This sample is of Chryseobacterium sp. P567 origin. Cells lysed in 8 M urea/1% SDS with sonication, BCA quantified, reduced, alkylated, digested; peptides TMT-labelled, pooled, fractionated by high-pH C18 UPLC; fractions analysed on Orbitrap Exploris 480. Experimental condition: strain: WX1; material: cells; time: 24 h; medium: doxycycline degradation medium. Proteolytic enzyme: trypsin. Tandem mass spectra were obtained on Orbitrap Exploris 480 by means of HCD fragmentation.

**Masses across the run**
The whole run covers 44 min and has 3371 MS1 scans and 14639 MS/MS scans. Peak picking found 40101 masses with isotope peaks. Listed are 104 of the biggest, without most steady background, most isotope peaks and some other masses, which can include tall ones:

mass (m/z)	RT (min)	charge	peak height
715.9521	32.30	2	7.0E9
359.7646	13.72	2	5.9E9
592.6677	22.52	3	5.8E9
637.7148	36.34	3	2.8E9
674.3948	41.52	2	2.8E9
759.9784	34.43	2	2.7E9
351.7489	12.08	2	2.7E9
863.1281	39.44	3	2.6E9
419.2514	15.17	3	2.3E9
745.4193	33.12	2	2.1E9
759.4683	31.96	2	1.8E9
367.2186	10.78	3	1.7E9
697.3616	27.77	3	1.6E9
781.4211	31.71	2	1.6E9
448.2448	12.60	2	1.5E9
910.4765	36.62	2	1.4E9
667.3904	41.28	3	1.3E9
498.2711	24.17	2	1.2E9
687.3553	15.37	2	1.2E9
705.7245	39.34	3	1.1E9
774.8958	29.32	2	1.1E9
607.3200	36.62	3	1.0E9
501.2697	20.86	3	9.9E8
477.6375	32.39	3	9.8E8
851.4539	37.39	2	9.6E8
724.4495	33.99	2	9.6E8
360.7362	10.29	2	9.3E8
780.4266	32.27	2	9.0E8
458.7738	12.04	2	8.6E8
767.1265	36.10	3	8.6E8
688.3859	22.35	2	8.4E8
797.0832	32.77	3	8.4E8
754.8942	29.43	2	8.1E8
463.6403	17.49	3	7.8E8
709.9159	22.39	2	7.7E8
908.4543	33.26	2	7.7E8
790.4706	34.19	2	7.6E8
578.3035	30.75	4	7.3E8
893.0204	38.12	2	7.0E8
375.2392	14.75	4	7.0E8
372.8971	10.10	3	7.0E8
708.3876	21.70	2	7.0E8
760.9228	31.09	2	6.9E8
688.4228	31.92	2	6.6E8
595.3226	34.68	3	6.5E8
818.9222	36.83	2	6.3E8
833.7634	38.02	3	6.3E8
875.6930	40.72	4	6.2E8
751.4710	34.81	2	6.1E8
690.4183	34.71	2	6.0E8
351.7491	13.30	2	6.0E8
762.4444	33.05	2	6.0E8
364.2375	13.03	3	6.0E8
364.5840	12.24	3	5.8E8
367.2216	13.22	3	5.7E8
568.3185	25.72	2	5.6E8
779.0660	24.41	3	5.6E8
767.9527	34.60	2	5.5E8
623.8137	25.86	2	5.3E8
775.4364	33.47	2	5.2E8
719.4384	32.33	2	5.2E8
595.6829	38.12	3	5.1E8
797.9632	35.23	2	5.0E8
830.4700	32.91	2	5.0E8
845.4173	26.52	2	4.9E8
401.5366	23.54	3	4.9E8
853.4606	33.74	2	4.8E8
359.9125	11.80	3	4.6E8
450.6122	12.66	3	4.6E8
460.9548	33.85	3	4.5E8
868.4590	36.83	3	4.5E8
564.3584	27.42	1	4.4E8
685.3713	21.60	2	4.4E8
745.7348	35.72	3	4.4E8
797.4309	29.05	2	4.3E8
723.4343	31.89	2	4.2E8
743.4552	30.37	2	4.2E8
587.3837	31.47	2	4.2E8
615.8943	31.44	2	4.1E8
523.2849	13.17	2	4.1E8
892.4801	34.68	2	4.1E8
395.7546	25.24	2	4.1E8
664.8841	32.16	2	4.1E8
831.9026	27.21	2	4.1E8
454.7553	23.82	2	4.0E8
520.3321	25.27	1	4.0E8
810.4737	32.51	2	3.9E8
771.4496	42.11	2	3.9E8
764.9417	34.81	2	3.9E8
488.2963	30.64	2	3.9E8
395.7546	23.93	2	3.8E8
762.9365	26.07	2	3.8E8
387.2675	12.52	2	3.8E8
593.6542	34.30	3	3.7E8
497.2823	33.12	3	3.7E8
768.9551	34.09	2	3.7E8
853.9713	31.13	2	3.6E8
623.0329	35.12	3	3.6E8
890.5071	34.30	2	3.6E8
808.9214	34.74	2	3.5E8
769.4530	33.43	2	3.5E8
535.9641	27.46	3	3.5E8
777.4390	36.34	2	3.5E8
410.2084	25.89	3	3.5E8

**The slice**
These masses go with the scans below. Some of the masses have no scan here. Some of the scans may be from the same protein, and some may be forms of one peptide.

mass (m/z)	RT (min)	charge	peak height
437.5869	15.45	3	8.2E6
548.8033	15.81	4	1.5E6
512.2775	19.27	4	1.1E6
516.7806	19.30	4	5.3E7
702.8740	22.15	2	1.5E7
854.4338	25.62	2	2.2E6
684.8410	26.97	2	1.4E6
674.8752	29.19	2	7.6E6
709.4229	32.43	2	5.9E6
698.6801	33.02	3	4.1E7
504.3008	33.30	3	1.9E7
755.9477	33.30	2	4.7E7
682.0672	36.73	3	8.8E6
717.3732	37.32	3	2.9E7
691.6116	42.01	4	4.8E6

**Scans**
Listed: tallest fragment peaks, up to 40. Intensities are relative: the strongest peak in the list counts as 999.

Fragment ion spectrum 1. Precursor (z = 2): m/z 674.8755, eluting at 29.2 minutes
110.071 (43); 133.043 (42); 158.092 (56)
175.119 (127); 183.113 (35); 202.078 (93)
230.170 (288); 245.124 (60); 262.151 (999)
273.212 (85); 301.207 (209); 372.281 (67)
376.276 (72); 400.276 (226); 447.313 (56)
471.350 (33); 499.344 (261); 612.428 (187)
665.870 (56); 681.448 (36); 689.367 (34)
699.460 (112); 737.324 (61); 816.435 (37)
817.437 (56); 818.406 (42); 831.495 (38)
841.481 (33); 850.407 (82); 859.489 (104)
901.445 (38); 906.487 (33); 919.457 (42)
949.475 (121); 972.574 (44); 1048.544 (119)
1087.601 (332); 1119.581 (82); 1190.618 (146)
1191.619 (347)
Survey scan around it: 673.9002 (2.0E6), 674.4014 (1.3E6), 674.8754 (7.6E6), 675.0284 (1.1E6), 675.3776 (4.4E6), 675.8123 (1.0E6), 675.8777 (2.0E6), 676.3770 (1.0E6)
Sequence: (+229.16)-AVVLSC(+57.02)IDSR
Confidence: near certain
Fragment ions: 133.04 imm. C(cam) | 158.09 y1-NH3 | 175.12 y1 | 230.17 tag ion | 245.12 y2-NH3 | 262.15 y2 | 273.21 a1 | 301.21 b1 | 372.28 a2 | 400.28 b2 | 471.35 a3 | 499.34 b3 | 612.43 b4 | 665.87 precursor-H2O++ | 681.45 b5-H2O | 699.46 b5 | 737.32 y6 | 831.50 a6 | 841.48 b6-H2O | 850.41 y7 | 859.49 b6 | 949.48 y8 | 972.57 b7 | 1048.54 y9 | 1087.60 b8

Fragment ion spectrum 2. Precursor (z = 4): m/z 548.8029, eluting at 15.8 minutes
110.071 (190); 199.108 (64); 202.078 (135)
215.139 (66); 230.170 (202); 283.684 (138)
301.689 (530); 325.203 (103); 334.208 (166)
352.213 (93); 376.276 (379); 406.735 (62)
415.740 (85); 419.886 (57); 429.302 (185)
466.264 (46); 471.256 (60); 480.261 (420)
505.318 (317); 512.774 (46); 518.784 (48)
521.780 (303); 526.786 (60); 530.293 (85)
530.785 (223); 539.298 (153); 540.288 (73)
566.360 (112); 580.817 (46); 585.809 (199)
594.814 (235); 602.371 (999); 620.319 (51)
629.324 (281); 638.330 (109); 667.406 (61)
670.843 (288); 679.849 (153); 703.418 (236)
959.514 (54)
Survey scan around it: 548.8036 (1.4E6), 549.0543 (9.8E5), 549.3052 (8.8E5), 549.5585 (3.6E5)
Sequence: K(+229.16)AHTYETQSTITPEK(+229.16)
Confidence: likely
Also possible: (+229.16)-KAHTYETQSTITPEK(+229.16) (long shot)
Fragment ions, taking the likeliest candidate: 110.07 imm. H | 199.11 int TP | 215.14 int TI | 230.17 tag ion | 283.68 b3++ | 301.69 y3++ | 325.20 b4-H2O++ | 334.21 b4++ | 352.21 y4++ | 376.28 y1 | 406.74 b5-H2O++ | 415.74 b5++ | 429.30 b2 | 471.26 b6-H2O++ | 480.26 b6++ | 505.32 y2 | 521.78 b7-H2O++ | 530.79 b7++ | 566.36 b3 | 585.81 b8-H2O++ | 594.81 b8++ | 602.37 y3 | 629.32 b9-H2O++ | 638.33 b9++ | 667.41 b4 | 679.85 b10-H2O++ | 703.42 y4 | 959.51 b6

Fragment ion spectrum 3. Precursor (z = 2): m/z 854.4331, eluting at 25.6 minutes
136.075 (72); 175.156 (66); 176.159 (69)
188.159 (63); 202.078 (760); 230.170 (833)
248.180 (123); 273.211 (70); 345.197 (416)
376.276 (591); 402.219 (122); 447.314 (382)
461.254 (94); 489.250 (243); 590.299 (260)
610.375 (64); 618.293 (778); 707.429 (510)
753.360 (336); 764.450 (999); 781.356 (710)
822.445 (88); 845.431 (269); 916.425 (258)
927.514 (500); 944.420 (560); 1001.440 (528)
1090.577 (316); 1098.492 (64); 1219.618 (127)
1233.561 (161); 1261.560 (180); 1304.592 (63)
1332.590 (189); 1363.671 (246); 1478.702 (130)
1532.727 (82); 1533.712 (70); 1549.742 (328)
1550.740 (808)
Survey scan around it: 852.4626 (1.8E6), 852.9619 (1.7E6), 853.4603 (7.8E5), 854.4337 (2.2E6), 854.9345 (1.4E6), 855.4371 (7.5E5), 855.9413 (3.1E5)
Sequence: (+229.16)-DGSEYYGPYAK(+229.16)
Confidence: near certain
Fragment ions: 136.08 imm. Y | 230.17 tag ion | 345.20 b1 | 376.28 y1 | 402.22 b2 | 447.31 y2 | 461.25 a3 | 489.25 b3 | 590.30 a4 | 610.38 y3 | 618.29 b4 | 707.43 y4 | 753.36 a5 | 764.45 y5 | 781.36 b5 | 845.43 precursor-H2O++ | 916.43 a6 | 927.51 y6 | 944.42 b6 | 1001.44 b7 | 1090.58 y7 | 1098.49 b8 | 1219.62 y8 | 1233.56 a9 | 1261.56 b9 | 1304.59 a10 | 1332.59 b10 | 1363.67 y10

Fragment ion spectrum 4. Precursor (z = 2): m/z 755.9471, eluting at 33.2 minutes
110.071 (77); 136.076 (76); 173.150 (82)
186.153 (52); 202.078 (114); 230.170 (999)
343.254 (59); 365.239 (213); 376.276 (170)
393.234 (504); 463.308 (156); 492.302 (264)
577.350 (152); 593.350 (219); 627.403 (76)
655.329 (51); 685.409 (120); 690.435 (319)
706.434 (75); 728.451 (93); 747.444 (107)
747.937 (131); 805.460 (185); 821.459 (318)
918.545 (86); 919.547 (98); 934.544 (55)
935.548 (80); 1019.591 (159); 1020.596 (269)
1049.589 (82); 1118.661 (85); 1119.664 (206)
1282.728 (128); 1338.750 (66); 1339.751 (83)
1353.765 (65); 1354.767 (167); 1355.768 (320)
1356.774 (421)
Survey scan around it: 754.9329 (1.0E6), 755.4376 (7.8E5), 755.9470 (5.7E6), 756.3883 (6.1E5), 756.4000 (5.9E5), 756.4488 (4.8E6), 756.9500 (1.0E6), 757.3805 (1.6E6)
Sequence: (+229.16)-YVTIDLNSK(+229.16)
Confidence: near certain
Fragment ions: 136.08 imm. Y | 230.17 tag ion | 365.24 a1 | 376.28 y1 | 393.23 b1 | 463.31 y2 | 492.30 b2 | 577.35 y3 | 593.35 b3 | 690.44 y4 | 706.43 b4 | 805.46 y5 | 821.46 b5 | 918.55 y6 | 919.55 y6 M+1 | 934.54 b6 | 1019.59 y7 | 1118.66 y8

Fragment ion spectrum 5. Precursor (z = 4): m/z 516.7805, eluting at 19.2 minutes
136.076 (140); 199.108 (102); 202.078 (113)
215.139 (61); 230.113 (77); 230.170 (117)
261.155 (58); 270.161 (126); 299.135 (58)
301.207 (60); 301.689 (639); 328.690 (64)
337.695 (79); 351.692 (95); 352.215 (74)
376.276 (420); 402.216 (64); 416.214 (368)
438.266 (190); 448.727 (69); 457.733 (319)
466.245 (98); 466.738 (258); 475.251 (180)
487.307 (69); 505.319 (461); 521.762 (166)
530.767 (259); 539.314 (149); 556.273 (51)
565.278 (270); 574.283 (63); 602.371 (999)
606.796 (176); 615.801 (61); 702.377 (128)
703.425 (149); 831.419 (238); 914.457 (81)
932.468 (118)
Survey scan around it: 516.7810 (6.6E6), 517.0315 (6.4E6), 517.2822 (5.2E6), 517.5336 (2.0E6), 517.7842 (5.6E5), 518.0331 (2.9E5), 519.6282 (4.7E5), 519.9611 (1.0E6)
Sequence: (+229.16)-AHTYETQSTITPEK(+229.16)
Confidence: near certain
Fragment ions: 136.08 imm. Y | 199.11 int TP | 215.14 int TI | 230.11 int TQ | 230.17 tag ion | 261.16 b3-H2O++ | 270.16 b3++ | 301.21 b1 | 301.69 y3++ | 351.69 b4++ | 352.22 y4++ | 376.28 y1 | 416.21 b5++ | 438.27 b2 | 457.73 b6-H2O++ | 466.74 b6++ | 487.31 y2-H2O | 505.32 y2 | 521.76 b7-H2O++ | 530.77 b7++ | 539.31 b3 | 565.28 b8-H2O++ | 574.28 b8++ | 602.37 y3 | 615.80 b9-H2O++ | 702.38 b4 | 703.43 y4 | 831.42 b5 | 914.46 b6-H2O | 932.47 b6

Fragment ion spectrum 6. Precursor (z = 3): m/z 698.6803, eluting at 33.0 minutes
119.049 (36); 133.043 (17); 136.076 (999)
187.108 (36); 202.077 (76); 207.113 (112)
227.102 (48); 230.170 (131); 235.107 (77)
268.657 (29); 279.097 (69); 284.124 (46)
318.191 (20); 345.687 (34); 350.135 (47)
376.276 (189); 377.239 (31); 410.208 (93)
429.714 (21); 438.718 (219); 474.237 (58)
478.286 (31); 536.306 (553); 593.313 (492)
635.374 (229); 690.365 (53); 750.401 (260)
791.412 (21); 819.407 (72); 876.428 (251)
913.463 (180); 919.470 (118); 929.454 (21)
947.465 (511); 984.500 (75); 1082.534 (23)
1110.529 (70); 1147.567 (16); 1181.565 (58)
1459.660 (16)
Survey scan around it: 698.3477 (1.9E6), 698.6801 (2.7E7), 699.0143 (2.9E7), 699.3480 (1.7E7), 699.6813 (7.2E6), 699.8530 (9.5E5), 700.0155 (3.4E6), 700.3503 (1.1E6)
Sequence: (+229.16)-FTDPEGAYAYDVC(+57.02)K(+229.16)
Confidence: near certain
Fragment ions: 133.04 imm. C(cam) | 136.08 imm. Y | 207.11 int AY-CO | 227.10 int PE | 230.17 tag ion | 235.11 int AY | 268.66 y2++ | 279.10 int YD | 284.12 int PEG | 318.19 y3++ | 350.14 int AYD | 376.28 y1 | 377.24 b1 | 478.29 b2 | 536.31 y2 | 593.31 b3 | 635.37 y3 | 690.37 b4 | 750.40 y4 | 791.41 a5 | 819.41 b5 | 876.43 b6 | 913.46 y5 | 919.47 a7 | 929.45 b7-H2O | 947.47 b7 | 984.50 y6 | 1082.53 a8 | 1110.53 b8 | 1147.57 y7 | 1181.57 b9 | 1459.66 b11

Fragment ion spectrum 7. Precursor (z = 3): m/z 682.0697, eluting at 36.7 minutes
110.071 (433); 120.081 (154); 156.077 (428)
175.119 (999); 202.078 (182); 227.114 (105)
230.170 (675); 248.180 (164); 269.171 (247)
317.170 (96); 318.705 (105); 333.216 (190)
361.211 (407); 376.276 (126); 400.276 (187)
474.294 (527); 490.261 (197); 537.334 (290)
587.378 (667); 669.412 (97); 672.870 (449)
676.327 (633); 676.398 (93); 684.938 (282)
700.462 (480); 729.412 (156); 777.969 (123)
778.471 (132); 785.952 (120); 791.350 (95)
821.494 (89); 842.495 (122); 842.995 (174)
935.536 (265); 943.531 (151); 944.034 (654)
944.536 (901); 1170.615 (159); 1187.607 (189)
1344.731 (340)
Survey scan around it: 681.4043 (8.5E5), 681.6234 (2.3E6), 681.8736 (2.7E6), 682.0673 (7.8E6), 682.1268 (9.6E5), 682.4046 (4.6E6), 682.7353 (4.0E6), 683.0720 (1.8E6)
Sequence: (+229.16)-MLIIPVK(+229.16)DGESIDR
Confidence: near certain
Fragment ions: 175.12 y1 | 230.17 tag ion | 333.22 a1 | 361.21 b1 | 474.29 b2 | 490.26 y4 | 587.38 b3 | 669.41 int PVK(+229.16)D | 672.87 y10++ | 676.33 y6 | 676.40 precursor-NH3+++ | 684.94 b8++ | 700.46 b4 | 729.41 y11++ | 777.97 b10++ | 778.47 b10++ M+1 | 785.95 y12++ | 791.35 y7 | 842.50 y13++ | 843.00 y13++ M+1 | 935.54 b13++ | 1344.73 y10

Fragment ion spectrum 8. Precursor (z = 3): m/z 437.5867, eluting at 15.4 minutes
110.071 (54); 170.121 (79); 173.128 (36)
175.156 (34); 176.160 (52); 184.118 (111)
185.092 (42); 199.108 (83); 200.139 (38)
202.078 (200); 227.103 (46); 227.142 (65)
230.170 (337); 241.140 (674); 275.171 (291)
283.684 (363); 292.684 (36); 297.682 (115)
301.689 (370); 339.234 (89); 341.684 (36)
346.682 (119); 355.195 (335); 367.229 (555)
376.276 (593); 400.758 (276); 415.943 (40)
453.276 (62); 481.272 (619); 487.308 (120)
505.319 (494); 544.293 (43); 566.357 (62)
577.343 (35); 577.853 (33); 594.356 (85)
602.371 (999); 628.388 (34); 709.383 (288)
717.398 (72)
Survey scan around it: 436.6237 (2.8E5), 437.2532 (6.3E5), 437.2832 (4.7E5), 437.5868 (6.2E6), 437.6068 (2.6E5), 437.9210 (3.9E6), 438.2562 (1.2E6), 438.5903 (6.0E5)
Sequence: (+229.16)-HNLDPEK(+229.16)
Confidence: near certain
Fragment ions: 110.07 imm. H | 184.12 b1++ | 199.11 int PE-CO | 227.10 int PE | 230.17 tag ion | 241.14 b2++ | 292.68 y3-H2O++ | 297.68 b3++ | 301.69 y3++ | 339.23 a1 | 346.68 b4-NH3++ | 355.20 b4++ | 367.23 b1 | 376.28 y1 | 453.28 a2 | 481.27 b2 | 487.31 y2-H2O | 505.32 y2 | 566.36 a3 | 594.36 b3 | 602.37 y3 | 709.38 b4 | 717.40 y4

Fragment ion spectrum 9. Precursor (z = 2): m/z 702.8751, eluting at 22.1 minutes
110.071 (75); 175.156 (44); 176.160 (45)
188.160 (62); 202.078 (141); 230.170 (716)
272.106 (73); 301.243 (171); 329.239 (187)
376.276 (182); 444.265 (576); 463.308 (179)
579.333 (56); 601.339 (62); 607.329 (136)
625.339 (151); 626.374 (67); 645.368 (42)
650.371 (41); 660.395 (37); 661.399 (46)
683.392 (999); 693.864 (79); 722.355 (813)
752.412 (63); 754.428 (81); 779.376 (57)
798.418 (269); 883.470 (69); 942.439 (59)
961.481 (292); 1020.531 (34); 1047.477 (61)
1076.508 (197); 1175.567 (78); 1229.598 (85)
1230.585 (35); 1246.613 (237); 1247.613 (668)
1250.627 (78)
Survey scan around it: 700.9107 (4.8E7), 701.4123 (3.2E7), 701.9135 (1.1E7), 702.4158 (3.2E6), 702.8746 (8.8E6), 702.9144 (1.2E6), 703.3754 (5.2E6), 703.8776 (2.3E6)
Sequence: (+229.16)-VDYN(+0.98)GYSK(+229.16)
Confidence: near certain
Fragment ions: 230.17 tag ion | 301.24 a1 | 329.24 b1 | 376.28 y1 | 444.27 b2 | 463.31 y2 | 579.33 a3 | 607.33 b3 | 626.37 y3 | 683.39 y4 | 693.86 precursor-H2O++ | 722.36 b4 | 779.38 b5 | 798.42 y5 | 942.44 b6 | 961.48 y6 | 1076.51 y7

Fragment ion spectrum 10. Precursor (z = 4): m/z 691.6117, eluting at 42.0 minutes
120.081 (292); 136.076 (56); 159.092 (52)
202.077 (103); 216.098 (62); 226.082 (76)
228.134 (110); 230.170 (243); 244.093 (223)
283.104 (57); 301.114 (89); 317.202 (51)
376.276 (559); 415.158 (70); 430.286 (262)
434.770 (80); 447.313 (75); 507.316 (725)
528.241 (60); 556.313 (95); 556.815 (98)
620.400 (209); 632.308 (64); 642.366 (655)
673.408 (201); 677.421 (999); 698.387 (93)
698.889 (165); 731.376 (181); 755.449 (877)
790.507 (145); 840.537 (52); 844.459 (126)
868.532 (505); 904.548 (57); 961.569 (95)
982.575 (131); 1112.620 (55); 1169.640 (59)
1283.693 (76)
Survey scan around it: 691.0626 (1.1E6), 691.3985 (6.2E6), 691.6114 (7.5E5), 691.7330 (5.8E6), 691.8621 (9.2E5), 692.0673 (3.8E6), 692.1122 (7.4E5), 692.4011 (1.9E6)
Sequence: (+229.16)-ESDAVLFGAIGDPVFDNNPEAK(+229.16)
Confidence: very likely
Fragment ions: 120.08 imm. F | 230.17 tag ion | 376.28 y1 | 430.29 y2-NH3 | 447.31 y2 | 632.31 b4 | 673.41 y4 | 731.38 b5 | 844.46 b6

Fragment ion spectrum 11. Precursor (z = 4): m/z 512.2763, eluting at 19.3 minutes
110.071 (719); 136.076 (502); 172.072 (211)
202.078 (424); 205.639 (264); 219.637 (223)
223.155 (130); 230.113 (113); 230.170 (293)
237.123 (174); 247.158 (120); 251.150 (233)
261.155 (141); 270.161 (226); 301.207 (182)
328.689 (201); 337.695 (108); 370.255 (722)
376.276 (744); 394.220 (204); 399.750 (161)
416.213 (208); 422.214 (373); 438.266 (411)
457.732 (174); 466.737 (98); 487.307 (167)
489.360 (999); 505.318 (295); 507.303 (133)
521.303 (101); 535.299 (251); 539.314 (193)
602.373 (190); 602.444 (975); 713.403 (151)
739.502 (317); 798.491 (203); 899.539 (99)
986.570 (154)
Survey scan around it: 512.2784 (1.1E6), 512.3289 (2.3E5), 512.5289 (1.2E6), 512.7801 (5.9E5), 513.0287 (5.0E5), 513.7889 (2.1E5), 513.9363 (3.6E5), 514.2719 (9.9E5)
Relative to scan 5, the neutral mass is about 18.02 Da lighter. Recurring here: that scan's b2, b3, b3++, b5++, b6++, y1, y2 and y3.
Sequence: (+229.16)-AHTYETQSTIT(-18.01)PEK(+229.16)
Confidence: likely
Also possible: (+229.16)-AHTYETQST(-18.01)ITPEK(+229.16) (long shot)
Fragment ions, taking the likeliest candidate: 110.07 imm. H | 136.08 imm. Y | 219.64 b2++ | 230.11 int TQ | 230.17 tag ion | 261.16 b3-H2O++ | 270.16 b3++ | 301.21 b1 | 376.28 y1 | 399.75 y5++ | 416.21 b5++ | 438.27 b2 | 457.73 b6-H2O++ | 466.74 b6++ | 487.31 y2-H2O | 505.32 y2 | 521.30 b3-H2O | 539.31 b3 | 602.37 y3 | 798.49 y5 | 899.54 y6 | 986.57 y7

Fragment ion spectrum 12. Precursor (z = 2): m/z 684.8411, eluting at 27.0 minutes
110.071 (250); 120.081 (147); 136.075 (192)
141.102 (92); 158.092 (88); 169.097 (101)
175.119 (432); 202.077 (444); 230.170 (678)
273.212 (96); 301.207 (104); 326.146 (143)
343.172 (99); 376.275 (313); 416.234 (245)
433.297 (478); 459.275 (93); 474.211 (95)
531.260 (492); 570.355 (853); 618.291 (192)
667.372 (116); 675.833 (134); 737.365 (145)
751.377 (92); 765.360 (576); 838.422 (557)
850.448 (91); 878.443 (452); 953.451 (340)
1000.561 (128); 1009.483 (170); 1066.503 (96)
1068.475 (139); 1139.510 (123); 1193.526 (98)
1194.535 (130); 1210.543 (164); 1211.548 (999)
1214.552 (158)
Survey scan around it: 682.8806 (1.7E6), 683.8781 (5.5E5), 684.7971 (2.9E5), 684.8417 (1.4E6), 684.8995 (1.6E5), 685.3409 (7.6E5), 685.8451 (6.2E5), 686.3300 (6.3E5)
Sequence: (+229.16)-ADDSFIMGQR
Confidence: near certain
Fragment ions: 120.08 imm. F | 158.09 y1-NH3 | 175.12 y1 | 230.17 tag ion | 273.21 a1 | 301.21 b1 | 343.17 y3-NH3 | 416.23 b2 | 474.21 y4-NH3 | 531.26 b3 | 618.29 b4 | 675.83 precursor-H2O++ | 737.37 a5 | 765.36 b5 | 838.42 y7 | 850.45 a6 | 878.44 b6 | 953.45 y8 | 1009.48 b7 | 1066.50 b8 | 1068.48 y9

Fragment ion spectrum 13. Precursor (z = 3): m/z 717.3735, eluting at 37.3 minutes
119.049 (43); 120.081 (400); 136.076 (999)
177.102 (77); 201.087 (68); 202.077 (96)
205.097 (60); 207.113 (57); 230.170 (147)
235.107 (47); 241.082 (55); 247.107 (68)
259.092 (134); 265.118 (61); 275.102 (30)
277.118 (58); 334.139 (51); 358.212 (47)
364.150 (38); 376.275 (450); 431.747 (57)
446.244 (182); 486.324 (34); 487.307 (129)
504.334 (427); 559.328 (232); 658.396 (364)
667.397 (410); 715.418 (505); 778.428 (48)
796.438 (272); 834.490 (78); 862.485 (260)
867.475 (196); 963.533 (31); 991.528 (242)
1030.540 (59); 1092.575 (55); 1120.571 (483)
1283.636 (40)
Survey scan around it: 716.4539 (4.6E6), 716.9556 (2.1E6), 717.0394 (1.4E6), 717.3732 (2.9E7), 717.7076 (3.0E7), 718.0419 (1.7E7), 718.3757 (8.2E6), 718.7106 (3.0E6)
Sequence: (+229.16)-TDIVGFEEYAEYQK(+229.16)
Confidence: near certain
Fragment ions: 120.08 imm. F | 136.08 imm. Y | 177.10 int GF-CO | 201.09 int AE | 205.10 int GF | 207.11 int YA-CO | 230.17 tag ion | 235.11 int YA | 241.08 int EE-H2O | 259.09 int EE | 277.12 int FE | 334.14 int GFE | 364.15 int EYA | 376.28 y1 | 446.24 b2 | 486.32 y2-H2O | 487.31 y2-NH3 | 504.33 y2 | 559.33 b3 | 658.40 b4 | 667.40 y3 | 715.42 b5 | 778.43 y4-H2O | 796.44 y4 | 834.49 a6 | 862.49 b6 | 867.48 y5 | 963.53 a7 | 991.53 b7 | 1030.54 y6 | 1092.58 a8 | 1120.57 b8 | 1283.64 b9

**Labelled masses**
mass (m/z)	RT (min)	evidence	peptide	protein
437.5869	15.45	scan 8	(+229.16)-HNLDPEK(+229.16)	StlD/DarB family beta-ketosynthase (A0A411DNR3)
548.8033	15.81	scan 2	K(+229.16)AHTYETQSTITPEK(+229.16) (site uncertain)	Carbonic anhydrase (A0A1Z3W6Z4)
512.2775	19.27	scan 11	(+229.16)-AHTYETQSTIT(-18.01)PEK(+229.16) (site uncertain)	Carbonic anhydrase (A0A1Z3W6Z4)
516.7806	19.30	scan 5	(+229.16)-AHTYETQSTITPEK(+229.16)	Carbonic anhydrase (A0A1Z3W6Z4)
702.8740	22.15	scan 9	(+229.16)-VDYN(+0.98)GYSK(+229.16)	Uncharacterized protein (A0A411DL69)
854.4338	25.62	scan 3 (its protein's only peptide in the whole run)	(+229.16)-DGSEYYGPYAK(+229.16)	uvrC (rests on one peptide)
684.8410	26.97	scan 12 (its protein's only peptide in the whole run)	(+229.16)-ADDSFIMGQR	paaI (rests on one peptide)
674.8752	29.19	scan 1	(+229.16)-AVVLSC(+57.02)IDSR	Carbonic anhydrase (A0A1Z3W6Z4)
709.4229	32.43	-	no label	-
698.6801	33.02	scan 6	(+229.16)-FTDPEGAYAYDVC(+57.02)K(+229.16)	leuB
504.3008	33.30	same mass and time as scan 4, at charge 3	(+229.16)-YVTIDLNSK(+229.16)	leuB
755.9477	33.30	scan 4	(+229.16)-YVTIDLNSK(+229.16)	leuB
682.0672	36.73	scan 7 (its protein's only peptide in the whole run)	(+229.16)-MLIIPVK(+229.16)DGESIDR	rpsU (rests on one peptide)
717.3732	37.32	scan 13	(+229.16)-TDIVGFEEYAEYQK(+229.16)	Uncharacterized protein (A0A411DL69)
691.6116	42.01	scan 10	(+229.16)-ESDAVLFGAIGDPVFDNNPEAK(+229.16)	leuB

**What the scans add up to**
- Scans 1, 2, 5 and 11: 3 peptides of Carbonic anhydrase (EG352_16510, A0A1Z3W6Z4, Chryseobacterium indologenes). These scans cover residues 2-16 and 53-62 of its 211 residues.
- Scans 4, 6 and 10: 3 peptides of 3-isopropylmalate dehydrogenase (leuB, A0A411DMT0, Chryseobacterium indologenes). These scans cover residues 68-89, 150-163 and 329-337 of its 374 residues.
- Scans 9 and 13: 2 peptides of Uncharacterized protein (EU348_07950, A0A411DL69, Chryseobacterium indologenes). These scans cover residues 80-93 and 105-112 of its 163 residues.